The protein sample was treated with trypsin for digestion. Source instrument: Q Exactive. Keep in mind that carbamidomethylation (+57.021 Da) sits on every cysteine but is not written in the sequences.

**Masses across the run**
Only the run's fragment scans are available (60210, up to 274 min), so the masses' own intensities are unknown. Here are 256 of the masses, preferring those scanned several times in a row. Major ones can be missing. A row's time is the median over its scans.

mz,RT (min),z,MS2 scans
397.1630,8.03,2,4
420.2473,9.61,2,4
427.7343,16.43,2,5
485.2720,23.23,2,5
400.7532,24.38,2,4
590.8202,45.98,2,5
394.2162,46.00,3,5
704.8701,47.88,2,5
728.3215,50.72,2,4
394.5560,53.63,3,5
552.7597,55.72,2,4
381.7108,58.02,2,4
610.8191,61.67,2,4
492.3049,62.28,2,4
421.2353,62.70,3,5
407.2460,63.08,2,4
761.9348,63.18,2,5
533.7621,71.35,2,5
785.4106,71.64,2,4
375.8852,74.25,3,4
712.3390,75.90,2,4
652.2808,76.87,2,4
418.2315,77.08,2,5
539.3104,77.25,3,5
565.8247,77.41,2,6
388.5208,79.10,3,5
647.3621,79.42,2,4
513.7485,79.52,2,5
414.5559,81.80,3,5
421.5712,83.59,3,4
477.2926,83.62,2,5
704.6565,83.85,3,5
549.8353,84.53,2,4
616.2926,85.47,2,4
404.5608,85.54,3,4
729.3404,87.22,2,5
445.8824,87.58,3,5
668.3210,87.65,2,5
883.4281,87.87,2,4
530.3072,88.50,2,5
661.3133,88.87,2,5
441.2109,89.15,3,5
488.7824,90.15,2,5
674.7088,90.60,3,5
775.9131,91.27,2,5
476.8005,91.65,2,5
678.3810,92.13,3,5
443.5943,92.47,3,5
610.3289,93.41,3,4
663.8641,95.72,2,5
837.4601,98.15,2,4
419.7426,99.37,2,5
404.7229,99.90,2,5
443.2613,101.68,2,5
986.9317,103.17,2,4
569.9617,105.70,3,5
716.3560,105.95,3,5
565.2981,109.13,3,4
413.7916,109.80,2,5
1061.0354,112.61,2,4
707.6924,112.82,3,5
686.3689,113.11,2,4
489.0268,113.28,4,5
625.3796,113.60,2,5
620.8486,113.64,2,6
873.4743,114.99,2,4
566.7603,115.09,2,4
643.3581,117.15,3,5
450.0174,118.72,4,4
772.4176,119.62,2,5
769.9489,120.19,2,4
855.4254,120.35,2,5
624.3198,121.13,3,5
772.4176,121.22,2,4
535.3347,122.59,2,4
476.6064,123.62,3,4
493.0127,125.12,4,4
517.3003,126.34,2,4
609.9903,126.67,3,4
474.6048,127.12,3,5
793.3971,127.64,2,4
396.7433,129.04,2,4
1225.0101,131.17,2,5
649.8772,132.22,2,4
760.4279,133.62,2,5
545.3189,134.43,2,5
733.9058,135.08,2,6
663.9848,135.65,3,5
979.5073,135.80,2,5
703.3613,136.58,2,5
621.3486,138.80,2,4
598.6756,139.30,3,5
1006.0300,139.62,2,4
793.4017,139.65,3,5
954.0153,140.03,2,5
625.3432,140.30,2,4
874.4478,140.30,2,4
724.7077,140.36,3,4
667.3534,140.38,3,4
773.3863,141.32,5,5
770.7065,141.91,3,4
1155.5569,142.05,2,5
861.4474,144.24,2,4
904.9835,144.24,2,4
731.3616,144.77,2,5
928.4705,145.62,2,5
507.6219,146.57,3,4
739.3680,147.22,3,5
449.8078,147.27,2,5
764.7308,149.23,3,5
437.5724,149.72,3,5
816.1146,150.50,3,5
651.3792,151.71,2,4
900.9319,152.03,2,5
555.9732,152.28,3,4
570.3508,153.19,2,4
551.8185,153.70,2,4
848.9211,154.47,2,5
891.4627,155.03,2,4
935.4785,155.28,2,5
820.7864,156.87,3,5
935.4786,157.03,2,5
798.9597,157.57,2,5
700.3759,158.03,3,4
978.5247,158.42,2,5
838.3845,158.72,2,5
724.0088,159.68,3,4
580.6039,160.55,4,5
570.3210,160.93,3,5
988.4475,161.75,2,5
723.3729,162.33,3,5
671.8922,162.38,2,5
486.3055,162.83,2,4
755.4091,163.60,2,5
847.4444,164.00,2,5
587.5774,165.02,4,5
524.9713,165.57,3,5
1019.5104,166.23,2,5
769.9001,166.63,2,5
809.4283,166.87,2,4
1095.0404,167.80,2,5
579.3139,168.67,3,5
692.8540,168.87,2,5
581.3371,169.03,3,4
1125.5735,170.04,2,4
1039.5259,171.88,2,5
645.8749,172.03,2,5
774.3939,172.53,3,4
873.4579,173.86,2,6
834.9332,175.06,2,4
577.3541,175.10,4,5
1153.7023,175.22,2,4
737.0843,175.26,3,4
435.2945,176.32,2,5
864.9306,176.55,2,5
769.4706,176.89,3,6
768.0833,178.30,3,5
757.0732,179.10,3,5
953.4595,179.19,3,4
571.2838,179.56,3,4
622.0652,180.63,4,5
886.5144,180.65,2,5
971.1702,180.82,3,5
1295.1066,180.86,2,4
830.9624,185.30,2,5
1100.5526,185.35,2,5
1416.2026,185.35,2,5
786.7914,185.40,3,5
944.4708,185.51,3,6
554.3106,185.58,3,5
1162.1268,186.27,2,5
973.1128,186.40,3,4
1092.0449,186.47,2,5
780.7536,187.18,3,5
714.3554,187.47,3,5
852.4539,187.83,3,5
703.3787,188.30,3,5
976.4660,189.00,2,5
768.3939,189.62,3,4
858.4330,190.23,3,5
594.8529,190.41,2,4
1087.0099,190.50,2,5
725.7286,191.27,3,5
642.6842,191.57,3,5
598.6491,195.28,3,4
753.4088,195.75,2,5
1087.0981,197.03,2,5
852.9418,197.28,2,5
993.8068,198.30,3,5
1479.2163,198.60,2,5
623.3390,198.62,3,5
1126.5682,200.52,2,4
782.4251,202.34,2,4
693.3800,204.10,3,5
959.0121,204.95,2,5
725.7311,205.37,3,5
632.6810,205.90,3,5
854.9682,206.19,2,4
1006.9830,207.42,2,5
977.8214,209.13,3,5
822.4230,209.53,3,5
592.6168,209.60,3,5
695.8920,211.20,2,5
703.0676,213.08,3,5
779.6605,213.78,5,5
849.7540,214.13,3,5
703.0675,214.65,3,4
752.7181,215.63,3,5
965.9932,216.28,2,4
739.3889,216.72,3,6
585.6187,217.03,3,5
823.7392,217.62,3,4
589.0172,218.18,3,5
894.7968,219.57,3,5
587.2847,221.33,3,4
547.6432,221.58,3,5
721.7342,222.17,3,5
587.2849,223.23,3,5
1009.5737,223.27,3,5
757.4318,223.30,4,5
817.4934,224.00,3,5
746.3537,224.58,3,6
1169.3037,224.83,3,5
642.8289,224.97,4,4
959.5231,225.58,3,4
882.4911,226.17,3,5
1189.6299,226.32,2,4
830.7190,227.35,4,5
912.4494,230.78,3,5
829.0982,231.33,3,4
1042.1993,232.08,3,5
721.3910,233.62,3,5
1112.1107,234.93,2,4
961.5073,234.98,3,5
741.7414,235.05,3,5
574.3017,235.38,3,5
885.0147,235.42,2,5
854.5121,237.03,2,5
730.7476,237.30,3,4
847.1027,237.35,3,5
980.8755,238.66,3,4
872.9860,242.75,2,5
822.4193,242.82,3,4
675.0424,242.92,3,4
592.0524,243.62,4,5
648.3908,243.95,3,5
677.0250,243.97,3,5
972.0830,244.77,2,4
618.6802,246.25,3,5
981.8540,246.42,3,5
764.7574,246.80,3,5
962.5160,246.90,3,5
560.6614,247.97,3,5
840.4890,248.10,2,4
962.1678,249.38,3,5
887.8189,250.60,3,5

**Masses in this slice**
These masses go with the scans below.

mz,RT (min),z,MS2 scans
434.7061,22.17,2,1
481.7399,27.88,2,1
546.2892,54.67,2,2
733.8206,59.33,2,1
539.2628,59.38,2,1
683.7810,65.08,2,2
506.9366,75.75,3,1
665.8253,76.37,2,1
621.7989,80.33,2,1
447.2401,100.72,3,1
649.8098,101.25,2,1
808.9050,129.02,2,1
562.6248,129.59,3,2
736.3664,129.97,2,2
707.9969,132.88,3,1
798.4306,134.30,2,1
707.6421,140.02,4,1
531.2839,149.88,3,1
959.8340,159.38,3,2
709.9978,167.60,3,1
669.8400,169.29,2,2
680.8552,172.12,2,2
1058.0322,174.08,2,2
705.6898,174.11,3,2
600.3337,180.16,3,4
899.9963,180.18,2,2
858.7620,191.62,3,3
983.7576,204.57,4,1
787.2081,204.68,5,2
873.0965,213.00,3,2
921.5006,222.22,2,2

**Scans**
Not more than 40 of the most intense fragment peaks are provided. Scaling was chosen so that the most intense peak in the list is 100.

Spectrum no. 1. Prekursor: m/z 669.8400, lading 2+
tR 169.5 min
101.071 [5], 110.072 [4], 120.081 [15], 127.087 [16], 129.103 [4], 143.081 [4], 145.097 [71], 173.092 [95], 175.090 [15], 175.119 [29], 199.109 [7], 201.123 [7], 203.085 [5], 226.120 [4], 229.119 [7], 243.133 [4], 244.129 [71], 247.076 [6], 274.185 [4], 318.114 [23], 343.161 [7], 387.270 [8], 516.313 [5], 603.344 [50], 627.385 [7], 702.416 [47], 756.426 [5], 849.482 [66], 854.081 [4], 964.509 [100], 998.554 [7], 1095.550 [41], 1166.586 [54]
Best hit: TAAMDFVSELVR [99%]
Annotation: {"964.509": "y8", "173.092": "b2", "145.097": "a2", "244.129": "b3", "849.482": "y7", "1166.586": "y10", "603.344": "y5", "702.416": "y6", "1095.550": "y9", "175.119": "y1", "318.114": "int AMD", "175.090": "int AM-CO", "120.081": "immonium F", "387.270": "y3", "247.076": "int MD", "516.313": "y4", "203.085": "int AM", "143.081": "int AA", "226.120": "b3-H2O", "243.133": "int EL", "274.185": "y2"}

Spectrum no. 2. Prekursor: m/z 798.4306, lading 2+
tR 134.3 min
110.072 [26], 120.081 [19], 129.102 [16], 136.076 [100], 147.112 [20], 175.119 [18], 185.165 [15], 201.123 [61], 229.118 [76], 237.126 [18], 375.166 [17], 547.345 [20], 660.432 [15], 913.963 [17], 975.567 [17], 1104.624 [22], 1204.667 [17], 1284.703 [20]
Best hit: VEYTQESVISTVLK [90%]
Annotation: {"136.076": "immonium Y", "229.118": "b2", "201.123": "a2", "547.345": "y5", "147.112": "y1", "1204.667": "y11", "975.567": "y9", "129.102": "y1-H2O", "660.432": "y6"}

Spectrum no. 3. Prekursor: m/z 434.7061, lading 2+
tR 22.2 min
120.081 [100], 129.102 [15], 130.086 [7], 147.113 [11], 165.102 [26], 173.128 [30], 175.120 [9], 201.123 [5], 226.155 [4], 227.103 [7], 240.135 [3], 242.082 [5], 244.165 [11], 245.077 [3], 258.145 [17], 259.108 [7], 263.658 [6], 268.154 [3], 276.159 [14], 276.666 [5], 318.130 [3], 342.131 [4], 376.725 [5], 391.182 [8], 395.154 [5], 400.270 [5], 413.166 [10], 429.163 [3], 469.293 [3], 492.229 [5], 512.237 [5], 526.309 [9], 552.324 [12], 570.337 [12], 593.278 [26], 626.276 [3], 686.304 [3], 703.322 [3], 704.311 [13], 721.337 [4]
Best hit: FQTTDEK [98%]
Annotation: {"120.081": "immonium F", "593.278": "y5", "258.145": "y2-H2O", "129.102": "y1-H2O", "276.159": "y2", "704.311": "y6-NH3", "147.113": "y1", "391.182": "y3", "130.086": "y1-NH3", "259.108": "b2-NH3", "492.229": "y4", "721.337": "y6", "318.130": "int TTD", "245.077": "int DE", "703.322": "y6-H2O"}

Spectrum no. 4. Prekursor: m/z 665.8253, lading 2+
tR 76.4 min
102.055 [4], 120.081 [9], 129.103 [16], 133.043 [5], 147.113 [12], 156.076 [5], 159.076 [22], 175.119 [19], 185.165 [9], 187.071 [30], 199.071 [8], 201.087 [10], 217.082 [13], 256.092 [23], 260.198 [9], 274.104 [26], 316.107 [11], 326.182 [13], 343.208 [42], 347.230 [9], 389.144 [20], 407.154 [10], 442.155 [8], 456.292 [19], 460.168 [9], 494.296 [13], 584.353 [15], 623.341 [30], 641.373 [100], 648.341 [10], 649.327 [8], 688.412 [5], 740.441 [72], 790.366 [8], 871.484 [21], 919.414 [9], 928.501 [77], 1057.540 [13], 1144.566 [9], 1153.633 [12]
Best hit: unassigned

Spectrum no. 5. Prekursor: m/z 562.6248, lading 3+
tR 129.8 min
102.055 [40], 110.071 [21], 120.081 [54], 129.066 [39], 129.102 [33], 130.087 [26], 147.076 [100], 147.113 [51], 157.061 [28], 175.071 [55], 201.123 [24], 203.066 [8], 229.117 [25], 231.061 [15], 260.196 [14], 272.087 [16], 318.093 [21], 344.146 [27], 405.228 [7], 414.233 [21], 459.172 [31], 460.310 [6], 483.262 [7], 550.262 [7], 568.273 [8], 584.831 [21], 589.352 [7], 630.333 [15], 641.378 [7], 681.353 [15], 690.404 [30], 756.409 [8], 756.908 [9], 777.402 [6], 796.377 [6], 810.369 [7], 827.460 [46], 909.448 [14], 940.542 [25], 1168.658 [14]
Best hit: SSDDIDILHTESLIK [99%]
Annotation: {"147.076": "a2", "175.071": "b2", "147.113": "y1", "827.460": "y7", "102.055": "immonium E", "129.102": "y1-H2O", "459.172": "int DDID", "690.404": "y6", "157.061": "b2-H2O", "344.146": "int DDI", "130.087": "y1-NH3", "940.542": "y8", "229.117": "int DI", "201.123": "int SL", "110.071": "immonium H", "318.093": "int SDD", "414.233": "y7++", "584.831": "y10++", "272.087": "b3-H2O", "231.061": "int DD", "1168.658": "y10", "260.196": "y2", "756.908": "y13++ iso1", "756.409": "y13++", "203.066": "int SD", "589.352": "y5", "405.228": "y7-H2O++", "641.378": "y11++", "460.310": "y4"}

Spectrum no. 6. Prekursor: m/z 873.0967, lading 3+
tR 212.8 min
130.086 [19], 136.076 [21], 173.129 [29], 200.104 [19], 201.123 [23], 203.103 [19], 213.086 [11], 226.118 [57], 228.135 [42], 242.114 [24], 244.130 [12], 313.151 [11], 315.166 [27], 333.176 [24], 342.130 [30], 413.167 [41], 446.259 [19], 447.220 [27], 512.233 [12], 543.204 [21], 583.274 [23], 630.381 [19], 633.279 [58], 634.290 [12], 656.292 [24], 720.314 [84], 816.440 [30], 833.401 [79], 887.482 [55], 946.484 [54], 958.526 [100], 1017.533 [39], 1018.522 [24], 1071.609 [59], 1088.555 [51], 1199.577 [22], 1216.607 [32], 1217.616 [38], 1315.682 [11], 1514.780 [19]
Best hit: no reliable match

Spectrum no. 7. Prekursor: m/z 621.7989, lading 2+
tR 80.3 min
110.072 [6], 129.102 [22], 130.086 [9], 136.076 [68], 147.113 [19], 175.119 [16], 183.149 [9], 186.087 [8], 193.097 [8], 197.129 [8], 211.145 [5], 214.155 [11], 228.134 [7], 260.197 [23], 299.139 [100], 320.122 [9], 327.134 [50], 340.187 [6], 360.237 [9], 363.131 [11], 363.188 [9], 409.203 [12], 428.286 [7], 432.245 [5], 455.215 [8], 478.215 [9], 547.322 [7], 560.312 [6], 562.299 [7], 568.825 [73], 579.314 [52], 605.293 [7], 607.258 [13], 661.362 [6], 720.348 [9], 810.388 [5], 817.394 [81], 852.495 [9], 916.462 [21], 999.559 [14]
Best hit: YYVPLEDSEK [99%]
Annotation: {"299.139": "a2", "817.394": "y7", "136.076": "immonium Y", "327.134": "b2", "129.102": "y1-H2O", "916.462": "y8", "147.113": "y1", "607.258": "y5", "409.203": "y7++", "478.215": "y4", "720.348": "y6", "363.188": "y3", "183.149": "int PL-CO", "130.086": "y1-NH3", "455.215": "int PLED", "197.129": "int VP", "340.187": "int PLE", "211.145": "int PL"}

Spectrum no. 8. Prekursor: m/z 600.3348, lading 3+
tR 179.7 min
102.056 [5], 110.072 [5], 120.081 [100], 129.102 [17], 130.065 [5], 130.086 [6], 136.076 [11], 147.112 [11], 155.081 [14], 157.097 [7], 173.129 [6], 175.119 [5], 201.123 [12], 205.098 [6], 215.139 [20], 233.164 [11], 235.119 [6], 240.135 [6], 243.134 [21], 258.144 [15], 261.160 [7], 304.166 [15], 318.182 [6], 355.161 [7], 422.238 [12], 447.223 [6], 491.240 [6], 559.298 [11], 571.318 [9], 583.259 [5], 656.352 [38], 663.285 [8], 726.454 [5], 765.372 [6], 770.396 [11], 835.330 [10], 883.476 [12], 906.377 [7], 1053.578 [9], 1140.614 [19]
Best hit: VGFLEISGLLNPHFQK [99%]
Annotation: {"120.081": "immonium F", "656.352": "y5", "243.134": "int LE", "215.139": "int LE-CO", "1140.614": "y10", "129.102": "a2", "258.144": "y2-NH3", "304.166": "b3", "422.238": "y3", "883.476": "y7", "201.123": "int IS", "233.164": "int FL-CO", "770.396": "y6", "559.298": "y4", "147.112": "y1", "1053.578": "y9", "157.097": "b2", "261.160": "int FL", "205.098": "int GF", "235.119": "int PH", "447.223": "int GFLE", "130.086": "y1-NH3", "173.129": "int IS-CO", "318.182": "int GFL", "110.072": "immonium H", "102.056": "immonium E"}

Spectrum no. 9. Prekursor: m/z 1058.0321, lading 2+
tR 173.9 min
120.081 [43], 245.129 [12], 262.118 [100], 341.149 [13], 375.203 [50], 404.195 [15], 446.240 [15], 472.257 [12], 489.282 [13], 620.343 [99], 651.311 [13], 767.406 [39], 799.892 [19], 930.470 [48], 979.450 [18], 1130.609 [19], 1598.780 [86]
Best hit: FNIAAPGADQSIYFPFTQK [90%]
Annotation: {"262.118": "b2", "620.343": "y5", "1598.780": "y14", "375.203": "b3", "930.470": "y7", "120.081": "immonium F", "767.406": "y6", "799.892": "y14++", "446.240": "b4", "245.129": "int FP"}

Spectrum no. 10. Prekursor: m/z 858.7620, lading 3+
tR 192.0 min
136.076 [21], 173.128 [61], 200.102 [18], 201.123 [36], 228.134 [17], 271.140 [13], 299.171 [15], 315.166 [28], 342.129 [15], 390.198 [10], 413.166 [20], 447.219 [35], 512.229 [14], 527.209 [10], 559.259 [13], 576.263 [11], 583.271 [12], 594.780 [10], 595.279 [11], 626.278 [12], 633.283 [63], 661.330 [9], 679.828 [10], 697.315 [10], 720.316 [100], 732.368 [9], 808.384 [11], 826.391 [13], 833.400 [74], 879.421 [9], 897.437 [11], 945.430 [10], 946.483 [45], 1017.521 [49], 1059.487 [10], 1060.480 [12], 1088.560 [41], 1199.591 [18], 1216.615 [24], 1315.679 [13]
Best hit: SINPDEAVAYGAAVQAAILSGEGNEK [99%]
Annotation: {"720.316": "y7", "833.400": "y8", "633.283": "y6", "173.128": "a2", "1017.521": "y10", "946.483": "y9", "1088.560": "y11", "201.123": "b2", "447.219": "y4", "315.166": "b3", "1216.615": "y12", "136.076": "immonium Y", "413.166": "int PDEA", "1199.591": "y12-NH3", "200.102": "int QA", "228.134": "int IN", "299.171": "int AVQ", "342.129": "int PDE", "826.391": "b8", "271.140": "int QAA", "1315.679": "y13", "583.271": "int PDEAVA", "576.263": "y5", "897.437": "b9", "808.384": "b8-H2O", "390.198": "y3", "879.421": "b9-H2O"}

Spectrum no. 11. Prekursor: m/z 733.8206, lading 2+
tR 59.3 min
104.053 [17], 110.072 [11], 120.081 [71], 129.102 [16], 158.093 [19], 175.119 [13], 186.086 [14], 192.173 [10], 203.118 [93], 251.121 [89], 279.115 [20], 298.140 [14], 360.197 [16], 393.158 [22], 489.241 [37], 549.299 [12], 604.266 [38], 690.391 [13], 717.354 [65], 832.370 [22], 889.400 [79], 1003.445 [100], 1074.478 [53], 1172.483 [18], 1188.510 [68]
Best hit: FMNANGDIDEQGR [99%]
Annotation: {"1003.445": "y9", "251.121": "a2", "889.400": "y8", "120.081": "immonium F", "1188.510": "y11", "717.354": "y6", "1074.478": "y10", "604.266": "y5", "489.241": "y4", "832.370": "y7", "393.158": "b3", "279.115": "b2", "158.093": "y1-NH3", "104.053": "immonium M", "360.197": "y3", "186.086": "int NA", "175.119": "y1"}

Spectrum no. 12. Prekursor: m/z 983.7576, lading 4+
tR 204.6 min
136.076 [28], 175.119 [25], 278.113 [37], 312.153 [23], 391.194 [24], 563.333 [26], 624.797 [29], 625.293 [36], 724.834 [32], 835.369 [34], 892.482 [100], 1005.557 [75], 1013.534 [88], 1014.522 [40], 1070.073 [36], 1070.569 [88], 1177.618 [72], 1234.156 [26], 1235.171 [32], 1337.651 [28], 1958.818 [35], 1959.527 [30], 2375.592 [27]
Best hit: ELLLHQESDNSAQLSQID(+14.02)TEQLLAHLVEAEM(+15.99)IKR [15%]; ELLLHQESDNSAQLSQIDTEQLLAHLVEAE(+14.02)M(+15.99)IKR [10%]; ELLLHQESDNSAQLSQIDTE(+14.02)QLLAHLVEAEM(+15.99)IKR [5%]; ELLLHQESDNSAQLSQIDTEQLLAHLVE(+14.02)AEM(+15.99)IKR [5%]
The doubt is over which residue is modified.
Annotation (top candidate): {"1070.569": "y18++ iso1", "1013.534": "y17++", "1177.618": "y20++", "625.293": "b11-NH3++", "1070.073": "y18++", "724.834": "b13-NH3++", "624.797": "b11-H2O++", "1337.651": "b12", "1234.156": "y21++", "563.333": "y4", "175.119": "y1"}

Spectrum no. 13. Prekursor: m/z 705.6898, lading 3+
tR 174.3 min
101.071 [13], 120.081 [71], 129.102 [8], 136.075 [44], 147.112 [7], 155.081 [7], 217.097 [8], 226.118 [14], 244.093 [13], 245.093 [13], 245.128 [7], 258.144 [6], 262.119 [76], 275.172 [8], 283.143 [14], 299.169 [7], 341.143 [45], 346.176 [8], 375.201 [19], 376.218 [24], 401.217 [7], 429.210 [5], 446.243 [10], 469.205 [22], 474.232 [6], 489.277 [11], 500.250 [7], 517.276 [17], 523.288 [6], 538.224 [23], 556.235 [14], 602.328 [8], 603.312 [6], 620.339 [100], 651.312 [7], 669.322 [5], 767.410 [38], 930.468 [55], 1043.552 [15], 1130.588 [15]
The same neutral mass as scan 9, in a different charge state and at about the same time. Shared peaks include scan 9's b2, b3, b4, y5, y6 and y7.
Best hit: FNIAAPGADQSIYFPFTQK [99%]
Annotation: {"620.339": "y5", "262.119": "b2", "120.081": "immonium F", "930.468": "y7", "341.143": "int PGAD", "136.075": "immonium Y", "767.410": "y6", "376.218": "y3", "469.205": "int PGADQ", "375.201": "b3", "517.276": "b5", "1130.588": "y9", "1043.552": "y8", "226.118": "int APG", "556.235": "int PGADQS", "244.093": "int DQ", "245.093": "b2-NH3", "101.071": "immonium Q", "446.243": "b4", "129.102": "y1-H2O", "602.328": "y5-H2O", "275.172": "y2", "346.176": "int PFT", "245.128": "int FP", "155.081": "int PG", "500.250": "b5-NH3", "147.112": "y1", "299.169": "int NIA", "474.232": "int PFTQ", "258.144": "y2-NH3", "523.288": "y4", "603.312": "y5-NH3", "429.210": "b4-NH3"}

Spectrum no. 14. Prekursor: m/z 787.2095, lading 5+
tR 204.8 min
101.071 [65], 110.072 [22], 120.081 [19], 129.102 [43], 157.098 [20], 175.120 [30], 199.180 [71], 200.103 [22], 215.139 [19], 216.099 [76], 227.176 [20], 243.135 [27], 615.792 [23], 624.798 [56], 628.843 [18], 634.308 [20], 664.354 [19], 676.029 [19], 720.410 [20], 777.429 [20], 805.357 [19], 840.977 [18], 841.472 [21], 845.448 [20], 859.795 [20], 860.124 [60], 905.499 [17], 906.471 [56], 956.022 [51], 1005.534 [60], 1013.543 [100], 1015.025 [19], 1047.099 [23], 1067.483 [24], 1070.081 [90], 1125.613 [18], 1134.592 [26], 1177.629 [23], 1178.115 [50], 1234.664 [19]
Best hit: ELLLHQESDNSAQLSQIDTEQLLAHLVEAE(+14.02)M(+15.99)IKR [30%]; ELLLHQESDNSAQLSQIDTEQLLAHLVEAEM(+15.99)IK(+14.02)R [10%]
The doubt is over which residue is modified.
Annotation (top candidate): {"1013.543": "y17++", "1070.081": "y18++", "216.099": "int SQ", "199.180": "int LL-CO", "101.071": "immonium Q", "1005.534": "y8", "906.471": "y7", "624.798": "b11-H2O++", "956.022": "y16++", "175.120": "y1", "243.135": "b2", "1177.629": "y20++", "110.072": "immonium H", "200.103": "int AQ", "841.472": "y14++ iso1", "845.448": "b7-H2O", "777.429": "y6", "227.176": "int LL", "720.410": "y12++", "676.029": "y17+++", "215.139": "a2", "840.977": "y14++", "1125.613": "y19-NH3++", "905.499": "y15++"}

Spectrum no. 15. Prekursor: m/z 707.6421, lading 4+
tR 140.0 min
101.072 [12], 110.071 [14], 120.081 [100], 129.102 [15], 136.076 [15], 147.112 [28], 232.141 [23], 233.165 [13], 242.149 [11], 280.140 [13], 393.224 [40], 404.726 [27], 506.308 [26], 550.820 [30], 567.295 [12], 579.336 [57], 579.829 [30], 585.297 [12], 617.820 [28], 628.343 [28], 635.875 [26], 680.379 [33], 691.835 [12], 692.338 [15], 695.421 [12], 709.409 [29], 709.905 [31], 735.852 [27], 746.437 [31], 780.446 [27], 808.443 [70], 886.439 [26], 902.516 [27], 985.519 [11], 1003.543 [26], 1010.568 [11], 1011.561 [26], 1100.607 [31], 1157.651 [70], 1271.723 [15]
Best hit: AGLGRPQQPTGSFLFLGPTGVGKTELAK [90%]
Annotation: {"120.081": "immonium F", "808.443": "b8", "1157.651": "y12", "579.336": "y12++", "680.379": "b7", "709.905": "y14++ iso1", "746.437": "y7", "550.820": "y11++", "709.409": "y14++", "147.112": "y1", "902.516": "y9", "780.446": "a8", "404.726": "b8++", "635.875": "y13++", "129.102": "y1-H2O", "567.295": "b12-NH3++", "101.072": "a2", "242.149": "b3", "1010.568": "y20++"}

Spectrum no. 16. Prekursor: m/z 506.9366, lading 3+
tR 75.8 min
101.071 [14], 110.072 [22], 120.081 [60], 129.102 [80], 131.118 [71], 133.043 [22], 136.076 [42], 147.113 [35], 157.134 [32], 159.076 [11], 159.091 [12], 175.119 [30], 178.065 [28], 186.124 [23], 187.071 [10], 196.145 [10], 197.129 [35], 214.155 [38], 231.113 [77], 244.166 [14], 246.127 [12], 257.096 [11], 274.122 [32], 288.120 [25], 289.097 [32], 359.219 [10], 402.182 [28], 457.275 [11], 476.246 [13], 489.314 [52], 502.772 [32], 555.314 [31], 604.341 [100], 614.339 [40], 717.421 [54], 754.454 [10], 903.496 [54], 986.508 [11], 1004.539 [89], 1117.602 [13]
Best hit: none found

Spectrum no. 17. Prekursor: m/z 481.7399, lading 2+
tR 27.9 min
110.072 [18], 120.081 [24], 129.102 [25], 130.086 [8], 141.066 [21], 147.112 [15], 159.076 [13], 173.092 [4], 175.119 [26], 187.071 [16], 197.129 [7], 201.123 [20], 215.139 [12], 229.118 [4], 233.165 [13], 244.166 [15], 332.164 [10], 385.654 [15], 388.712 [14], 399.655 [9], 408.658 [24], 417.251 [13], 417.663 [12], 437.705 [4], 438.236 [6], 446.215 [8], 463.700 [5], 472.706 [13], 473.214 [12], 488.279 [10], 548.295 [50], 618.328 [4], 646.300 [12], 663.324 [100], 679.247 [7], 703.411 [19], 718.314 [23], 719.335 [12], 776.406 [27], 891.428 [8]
Best hit: ADIDMNKR [99%]
Annotation: {"663.324": "y5", "548.295": "y4", "776.406": "y6", "175.119": "y1", "201.123": "int DI-CO", "187.071": "b2", "388.712": "y6++", "417.251": "y3", "159.076": "a2", "646.300": "y5-NH3", "332.164": "y5++", "891.428": "y7", "446.215": "y7++", "437.705": "y7-NH3++", "229.118": "int DI"}

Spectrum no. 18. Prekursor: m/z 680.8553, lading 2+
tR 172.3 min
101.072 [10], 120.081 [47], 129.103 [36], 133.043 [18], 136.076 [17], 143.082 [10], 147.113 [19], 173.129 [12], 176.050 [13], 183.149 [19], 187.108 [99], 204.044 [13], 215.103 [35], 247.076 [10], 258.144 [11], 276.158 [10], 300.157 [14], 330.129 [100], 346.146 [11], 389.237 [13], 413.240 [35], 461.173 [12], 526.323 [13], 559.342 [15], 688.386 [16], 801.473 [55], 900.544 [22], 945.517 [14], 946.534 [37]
Best hit: DVDMVIEAVIEK [99%]
Annotation: {"330.129": "b3", "187.108": "a2", "801.473": "y7", "129.103": "y1-H2O", "215.103": "b2", "413.240": "int VIEA", "900.544": "y8", "147.113": "y1", "688.386": "y6", "559.342": "y5", "300.157": "int EAV", "389.237": "y3", "461.173": "b4", "346.146": "int VDM", "258.144": "y2-H2O", "276.158": "y2", "247.076": "int DM"}

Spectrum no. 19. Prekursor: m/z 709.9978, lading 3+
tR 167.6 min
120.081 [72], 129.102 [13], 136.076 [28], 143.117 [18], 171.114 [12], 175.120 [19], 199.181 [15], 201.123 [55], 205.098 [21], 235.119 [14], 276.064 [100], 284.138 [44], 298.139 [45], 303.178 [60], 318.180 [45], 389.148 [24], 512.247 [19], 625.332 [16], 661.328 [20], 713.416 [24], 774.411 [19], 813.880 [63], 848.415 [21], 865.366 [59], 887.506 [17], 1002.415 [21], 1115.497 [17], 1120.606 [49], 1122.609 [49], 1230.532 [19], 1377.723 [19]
Best hit: DCILPWLDLHSSCPVCR [99%]
Annotation: {"276.064": "b2", "813.880": "y13++", "865.366": "y7", "389.148": "b3", "1002.415": "y8", "1230.532": "y10", "512.247": "int PWLD", "175.120": "y1", "1115.497": "y9", "625.332": "int PWLDL"}

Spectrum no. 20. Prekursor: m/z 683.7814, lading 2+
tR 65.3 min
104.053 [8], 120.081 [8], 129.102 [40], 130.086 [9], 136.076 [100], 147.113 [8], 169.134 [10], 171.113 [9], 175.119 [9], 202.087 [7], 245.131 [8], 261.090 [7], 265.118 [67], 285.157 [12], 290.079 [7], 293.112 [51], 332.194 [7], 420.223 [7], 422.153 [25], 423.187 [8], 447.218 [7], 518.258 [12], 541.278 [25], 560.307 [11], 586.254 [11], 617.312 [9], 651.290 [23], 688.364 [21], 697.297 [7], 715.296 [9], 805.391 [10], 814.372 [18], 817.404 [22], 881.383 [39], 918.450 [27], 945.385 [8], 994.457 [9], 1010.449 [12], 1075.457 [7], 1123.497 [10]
Best hit: YEEMVEYM(+15.99)EK [99%]
Annotation: {"136.076": "immonium Y", "265.118": "a2", "293.112": "b2", "129.102": "y1-H2O", "422.153": "b3", "814.372": "y6", "1010.449": "y8-CH4SO", "586.254": "y4", "715.296": "y5", "130.086": "y1-NH3", "104.053": "immonium M", "147.113": "y1", "423.187": "y3", "261.090": "int EM", "697.297": "y5-H2O"}
Another precursor seems to contribute: LGNYTEAVADANK, 2+, precursor 683.34. Ions: b2 171.113, b3 285.157, y3 332.194, y4 447.218, y5 518.258, y7 688.364, y8 817.404, y9 918.450

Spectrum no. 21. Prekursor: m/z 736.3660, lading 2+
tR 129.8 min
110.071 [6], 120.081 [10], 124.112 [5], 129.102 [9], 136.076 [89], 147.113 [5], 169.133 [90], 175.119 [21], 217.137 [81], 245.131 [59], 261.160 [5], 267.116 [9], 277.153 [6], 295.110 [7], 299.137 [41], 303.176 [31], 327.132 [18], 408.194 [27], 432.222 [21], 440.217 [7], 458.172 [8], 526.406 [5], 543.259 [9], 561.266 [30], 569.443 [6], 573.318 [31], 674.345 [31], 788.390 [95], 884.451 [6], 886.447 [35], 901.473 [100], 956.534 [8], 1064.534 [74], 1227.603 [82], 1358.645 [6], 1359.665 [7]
Best hit: LMYYLNLEEQR [99%]
Annotation: {"901.473": "y7", "788.390": "y6", "136.076": "immonium Y", "1227.603": "y9", "217.137": "a2", "1064.534": "y8", "245.131": "b2", "299.137": "int YY-CO", "674.345": "y5", "303.176": "y2", "561.266": "y4", "408.194": "b3", "432.222": "y3", "175.119": "y1", "327.132": "int YY", "543.259": "y4-H2O", "267.116": "int MY-CO", "458.172": "int MYY", "440.217": "int YYL", "295.110": "int MY", "277.153": "int YL", "1358.645": "y10", "884.451": "y7-NH3"}

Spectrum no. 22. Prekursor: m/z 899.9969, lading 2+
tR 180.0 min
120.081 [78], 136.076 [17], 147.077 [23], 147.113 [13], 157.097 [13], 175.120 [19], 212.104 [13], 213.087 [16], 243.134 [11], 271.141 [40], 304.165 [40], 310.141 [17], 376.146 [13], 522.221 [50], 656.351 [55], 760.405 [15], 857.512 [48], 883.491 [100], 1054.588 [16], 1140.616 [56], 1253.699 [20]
Same neutral mass as scan 8, at another charge and at about the same time. The peaks in common include scan 8's b2, b3, y1, y5 and y10.
Best hit: VGFLEISGLLNPHFQK [90%]
Annotation: {"120.081": "immonium F", "1140.616": "y10", "656.351": "y5", "304.165": "b3", "1253.699": "y11", "157.097": "b2", "212.104": "int NP", "147.113": "y1", "243.134": "int LE"}

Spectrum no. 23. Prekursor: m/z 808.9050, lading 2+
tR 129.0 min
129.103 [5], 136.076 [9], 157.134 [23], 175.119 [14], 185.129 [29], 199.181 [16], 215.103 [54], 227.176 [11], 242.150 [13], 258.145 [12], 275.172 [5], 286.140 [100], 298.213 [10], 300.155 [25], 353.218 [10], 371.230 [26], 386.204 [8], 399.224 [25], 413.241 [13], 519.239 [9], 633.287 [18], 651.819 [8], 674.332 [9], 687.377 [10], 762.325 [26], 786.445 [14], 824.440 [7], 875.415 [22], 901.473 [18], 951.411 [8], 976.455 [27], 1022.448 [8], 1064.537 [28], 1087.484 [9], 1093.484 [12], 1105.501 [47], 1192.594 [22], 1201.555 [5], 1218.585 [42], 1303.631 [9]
Best hit: VDAIIETLENDEQK [99%]
Annotation: {"286.140": "b3", "215.103": "b2", "1105.501": "y9", "1218.585": "y10", "976.455": "y8", "762.325": "y6", "371.230": "a4", "300.155": "int DAI", "399.224": "b4", "875.415": "y7", "633.287": "y5", "199.181": "int II-CO", "413.241": "int DAII", "258.145": "a3", "227.176": "int II", "519.239": "y4", "1087.484": "y9-H2O", "386.204": "y3-H2O", "129.103": "y1-H2O", "1201.555": "y10-NH3", "275.172": "y2"}
Another precursor seems to contribute: IALQQYDVNAIVDR, 2+, precursor 809.43. Ions: y1 175.119, b2 185.129, b3 298.213, y6 687.377, y7 786.445, y8 901.473, y9 1064.537, y10 1192.594

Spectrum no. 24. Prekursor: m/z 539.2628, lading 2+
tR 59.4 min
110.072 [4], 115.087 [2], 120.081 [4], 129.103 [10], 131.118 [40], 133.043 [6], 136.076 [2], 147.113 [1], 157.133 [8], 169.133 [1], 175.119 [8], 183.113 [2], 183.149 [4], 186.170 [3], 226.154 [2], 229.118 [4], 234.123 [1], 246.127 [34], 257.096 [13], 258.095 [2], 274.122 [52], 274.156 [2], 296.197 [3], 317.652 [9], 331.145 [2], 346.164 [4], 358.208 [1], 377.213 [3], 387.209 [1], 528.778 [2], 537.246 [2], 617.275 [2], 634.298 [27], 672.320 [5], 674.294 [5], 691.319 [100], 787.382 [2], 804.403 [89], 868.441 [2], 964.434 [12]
Best hit: LCIGPCTTR [99%]
Annotation: {"691.319": "y6", "804.403": "y7", "274.122": "b2", "246.127": "a2", "634.298": "y5", "964.434": "y8", "317.652": "y5++", "175.119": "y1", "133.043": "immonium C(cam)", "674.294": "y6-NH3", "346.164": "y6++", "377.213": "y3", "537.246": "y4", "787.382": "y7-NH3", "331.145": "int CIG", "617.275": "y5-NH3", "387.209": "b3"}

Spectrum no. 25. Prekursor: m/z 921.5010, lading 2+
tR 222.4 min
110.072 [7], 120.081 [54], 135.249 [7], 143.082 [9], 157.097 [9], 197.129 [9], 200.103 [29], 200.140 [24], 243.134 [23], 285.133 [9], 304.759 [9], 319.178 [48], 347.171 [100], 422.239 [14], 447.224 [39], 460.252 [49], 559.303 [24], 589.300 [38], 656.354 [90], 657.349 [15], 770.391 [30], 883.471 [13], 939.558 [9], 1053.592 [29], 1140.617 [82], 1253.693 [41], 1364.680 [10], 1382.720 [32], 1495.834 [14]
Against scan 8, this peptide measures about 43.00 Da heavier. The peaks in common include scan 8's y3, y4, y5, y6, y7, y9 and y10. Shifted by that mass: that scan's b2 to 200.103, b3 to 347.171.
Best hit: (+43.01)-VGFLEISGLLNPHFQK [90%]
Annotation: {"347.171": "b3", "656.354": "y5", "1140.617": "y10", "120.081": "immonium F", "460.252": "b4", "319.178": "a3", "1253.693": "y11", "447.224": "int GFLE", "589.300": "b5", "1382.720": "y12", "770.391": "y6", "1053.592": "y9", "200.103": "b2", "559.303": "y4", "243.134": "int LE", "422.239": "y3", "1495.834": "y13", "883.471": "y7", "285.133": "int HF", "143.082": "b1", "110.072": "immonium H"}

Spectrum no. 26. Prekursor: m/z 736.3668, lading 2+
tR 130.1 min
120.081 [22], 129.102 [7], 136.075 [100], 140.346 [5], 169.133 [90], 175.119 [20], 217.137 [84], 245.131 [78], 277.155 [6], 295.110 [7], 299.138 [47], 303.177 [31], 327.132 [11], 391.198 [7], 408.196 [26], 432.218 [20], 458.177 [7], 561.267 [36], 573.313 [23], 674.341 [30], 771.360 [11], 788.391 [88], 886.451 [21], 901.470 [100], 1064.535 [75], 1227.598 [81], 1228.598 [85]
The same precursor as scan 21 and at about the same time. Shared peaks include that scan's y2, y3, y4, y5, y6, y7, y8 and y9.
Best hit: LMYYLNLEEQR [99%]
Annotation: {"901.470": "y7", "136.075": "immonium Y", "788.391": "y6", "1228.598": "y9 iso1", "217.137": "a2", "1227.598": "y9", "245.131": "b2", "1064.535": "y8", "299.138": "int YY-CO", "561.267": "y4", "303.177": "y2", "674.341": "y5", "408.196": "b3", "175.119": "y1", "432.218": "y3", "327.132": "int YY", "771.360": "y6-NH3", "458.177": "int MYY", "391.198": "int YLN", "295.110": "int MY", "277.155": "int YL"}

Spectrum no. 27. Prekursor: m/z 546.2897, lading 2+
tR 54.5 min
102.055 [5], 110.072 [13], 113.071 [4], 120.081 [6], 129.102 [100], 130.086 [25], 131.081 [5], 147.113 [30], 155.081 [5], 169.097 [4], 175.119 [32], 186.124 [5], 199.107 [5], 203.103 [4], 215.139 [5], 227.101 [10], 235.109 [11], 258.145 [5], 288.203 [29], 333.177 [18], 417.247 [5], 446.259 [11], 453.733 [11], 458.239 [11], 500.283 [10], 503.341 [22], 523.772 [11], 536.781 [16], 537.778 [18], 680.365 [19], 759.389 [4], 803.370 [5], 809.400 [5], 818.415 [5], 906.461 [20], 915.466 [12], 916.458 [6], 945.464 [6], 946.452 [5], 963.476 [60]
Best hit: KGPESFLGEK [99%]
Annotation: {"129.102": "y1-H2O", "963.476": "y9", "147.113": "y1", "130.086": "y1-NH3", "906.461": "y8", "680.365": "y6", "537.778": "parent-NH3++", "333.177": "y3", "235.109": "int SF", "446.259": "y4", "453.733": "y8++", "227.101": "int PE", "945.464": "b9", "120.081": "immonium F", "155.081": "int GP", "199.107": "int PE-CO", "102.055": "immonium E", "946.452": "y9-NH3", "186.124": "b2", "258.145": "y2-H2O", "809.400": "y7", "759.389": "b7", "169.097": "b2-NH3"}

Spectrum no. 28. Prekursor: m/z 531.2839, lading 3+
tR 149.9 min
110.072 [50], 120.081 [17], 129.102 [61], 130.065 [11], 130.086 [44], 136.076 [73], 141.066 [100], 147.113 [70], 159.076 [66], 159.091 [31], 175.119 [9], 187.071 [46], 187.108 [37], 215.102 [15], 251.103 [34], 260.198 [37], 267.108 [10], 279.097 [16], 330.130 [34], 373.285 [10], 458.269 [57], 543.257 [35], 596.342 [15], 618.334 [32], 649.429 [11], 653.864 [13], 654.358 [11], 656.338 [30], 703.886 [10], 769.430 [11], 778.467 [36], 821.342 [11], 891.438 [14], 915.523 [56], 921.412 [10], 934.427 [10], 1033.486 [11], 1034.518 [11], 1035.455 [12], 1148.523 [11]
Best hit: ADVDYIHEYLLLK [99%]
Annotation: {"136.076": "immonium Y", "147.113": "y1", "159.076": "a2", "129.102": "y1-H2O", "458.269": "y7++", "915.523": "y7", "110.072": "immonium H", "187.071": "b2", "130.086": "y1-NH3", "260.198": "y2", "187.108": "int DV-CO", "778.467": "y6", "543.257": "int YIHE", "251.103": "int DY-CO", "330.130": "int DVD", "279.097": "int DY", "215.102": "int DV", "596.342": "y9++", "653.864": "y10++", "649.429": "y5", "267.108": "int HE", "373.285": "y3"}

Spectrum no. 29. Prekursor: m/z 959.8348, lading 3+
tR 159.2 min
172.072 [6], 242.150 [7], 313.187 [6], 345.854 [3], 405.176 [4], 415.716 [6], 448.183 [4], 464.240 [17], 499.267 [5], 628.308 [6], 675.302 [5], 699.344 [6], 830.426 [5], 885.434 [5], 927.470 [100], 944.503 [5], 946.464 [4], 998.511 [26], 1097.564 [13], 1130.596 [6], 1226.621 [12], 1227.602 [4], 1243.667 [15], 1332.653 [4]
Best hit: AAVAWEAGKPLSIEEVEVAPPQAMEVR [90%]
Annotation: {"927.470": "y8", "998.511": "y9", "464.240": "y8++", "1097.564": "y10", "1226.621": "y11", "242.150": "b3", "699.344": "b7", "313.187": "b4", "628.308": "b6", "415.716": "y7++", "830.426": "y7", "499.267": "b5"}

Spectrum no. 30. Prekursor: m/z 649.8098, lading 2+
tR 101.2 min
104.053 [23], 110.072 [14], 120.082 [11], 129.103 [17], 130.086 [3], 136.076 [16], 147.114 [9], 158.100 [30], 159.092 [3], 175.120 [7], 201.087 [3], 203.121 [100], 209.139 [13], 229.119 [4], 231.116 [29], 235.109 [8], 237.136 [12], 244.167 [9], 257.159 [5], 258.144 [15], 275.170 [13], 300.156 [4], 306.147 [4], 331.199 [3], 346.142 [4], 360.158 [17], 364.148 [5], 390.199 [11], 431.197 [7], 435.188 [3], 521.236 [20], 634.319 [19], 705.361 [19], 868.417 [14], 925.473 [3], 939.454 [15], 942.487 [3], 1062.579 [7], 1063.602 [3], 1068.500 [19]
Best hit: MVEAYALMDQK [99%]
Annotation: {"203.121": "a2", "231.116": "b2", "104.053": "immonium M", "521.236": "y4", "1068.500": "y9", "705.361": "y6", "634.319": "y5", "129.103": "y1-H2O", "360.158": "b3", "136.076": "immonium Y", "258.144": "y2-NH3", "939.454": "y8", "868.417": "y7", "275.170": "y2", "390.199": "y3", "147.114": "y1", "235.109": "int AY", "431.197": "b4", "364.148": "int EAY", "257.159": "y2-H2O", "229.119": "int VE", "300.156": "int VEA", "130.086": "y1-NH3", "435.188": "int EAYA", "201.087": "int EA"}

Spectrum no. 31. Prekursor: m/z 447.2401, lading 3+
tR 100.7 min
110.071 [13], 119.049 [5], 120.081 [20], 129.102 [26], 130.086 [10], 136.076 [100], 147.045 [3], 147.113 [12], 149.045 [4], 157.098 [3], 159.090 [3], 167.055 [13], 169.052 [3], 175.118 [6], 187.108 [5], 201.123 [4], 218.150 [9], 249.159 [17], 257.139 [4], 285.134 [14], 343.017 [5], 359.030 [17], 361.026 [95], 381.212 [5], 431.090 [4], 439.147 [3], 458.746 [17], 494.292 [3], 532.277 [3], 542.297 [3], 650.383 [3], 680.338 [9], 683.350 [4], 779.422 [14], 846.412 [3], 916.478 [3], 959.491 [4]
Best hit: YLFHEGVLYAK [99%]
Annotation: {"136.076": "immonium Y", "129.102": "y1-H2O", "120.081": "immonium F", "458.746": "y8++", "249.159": "a2", "779.422": "y7", "285.134": "int FH", "110.071": "immonium H", "147.113": "y1", "130.086": "y1-NH3", "218.150": "y2", "381.212": "y3", "257.139": "int FH-CO", "201.123": "y2-NH3", "959.491": "b8", "846.412": "b7", "494.292": "y4", "532.277": "y9++", "650.383": "y6", "916.478": "y8", "157.098": "int GV"}

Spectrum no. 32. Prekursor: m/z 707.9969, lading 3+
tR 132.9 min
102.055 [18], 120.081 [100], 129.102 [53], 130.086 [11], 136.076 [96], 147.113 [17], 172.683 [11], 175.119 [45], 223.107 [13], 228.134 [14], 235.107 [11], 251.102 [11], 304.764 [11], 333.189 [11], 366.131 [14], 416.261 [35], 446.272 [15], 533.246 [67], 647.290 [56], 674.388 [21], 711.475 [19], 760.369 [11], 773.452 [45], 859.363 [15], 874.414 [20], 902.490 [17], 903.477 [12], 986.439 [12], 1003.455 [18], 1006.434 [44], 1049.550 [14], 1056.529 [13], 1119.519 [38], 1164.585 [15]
Best hit: KLEEEDDFLENLNPCTR [99%]
Annotation: {"120.081": "immonium F", "533.246": "y4", "647.290": "y5", "175.119": "y1", "1006.434": "b8", "1119.519": "b9", "874.414": "y7", "102.055": "immonium E", "1003.455": "y8", "859.363": "b7", "228.134": "int NL", "986.439": "y8-NH3", "760.369": "y6"}

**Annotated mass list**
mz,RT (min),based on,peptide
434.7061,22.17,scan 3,FQTTDEK
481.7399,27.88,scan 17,ADIDMNKR
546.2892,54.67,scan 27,KGPESFLGEK
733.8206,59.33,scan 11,FMNANGDIDEQGR
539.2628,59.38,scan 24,LCIGPCTTR
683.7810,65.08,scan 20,YEEMVEYM(+15.99)EK
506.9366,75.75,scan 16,no label
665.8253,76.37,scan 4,no label
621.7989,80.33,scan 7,YYVPLEDSEK
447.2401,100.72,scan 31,YLFHEGVLYAK
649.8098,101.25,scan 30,MVEAYALMDQK
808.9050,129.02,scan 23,VDAIIETLENDEQK
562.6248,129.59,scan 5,SSDDIDILHTESLIK
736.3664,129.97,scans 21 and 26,LMYYLNLEEQR
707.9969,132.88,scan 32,KLEEEDDFLENLNPCTR
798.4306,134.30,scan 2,VEYTQESVISTVLK
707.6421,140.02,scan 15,AGLGRPQQPTGSFLFLGPTGVGKTELAK
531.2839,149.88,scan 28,ADVDYIHEYLLLK
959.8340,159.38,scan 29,AAVAWEAGKPLSIEEVEVAPPQAMEVR
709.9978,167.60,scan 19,DCILPWLDLHSSCPVCR
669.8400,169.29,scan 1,TAAMDFVSELVR
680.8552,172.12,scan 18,DVDMVIEAVIEK
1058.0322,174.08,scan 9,FNIAAPGADQSIYFPFTQK
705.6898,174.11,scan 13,FNIAAPGADQSIYFPFTQK
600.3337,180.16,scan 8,VGFLEISGLLNPHFQK
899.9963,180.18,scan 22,VGFLEISGLLNPHFQK
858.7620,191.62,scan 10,SINPDEAVAYGAAVQAAILSGEGNEK
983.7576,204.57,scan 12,ELLLHQESDNSAQLSQID(+14.02)TEQLLAHLVEAEM(+15.99)IKR (only a guess)
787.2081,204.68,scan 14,ELLLHQESDNSAQLSQIDTEQLLAHLVEAE(+14.02)M(+15.99)IKR (only a guess)
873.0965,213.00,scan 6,no label
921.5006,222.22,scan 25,(+43.01)-VGFLEISGLLNPHFQK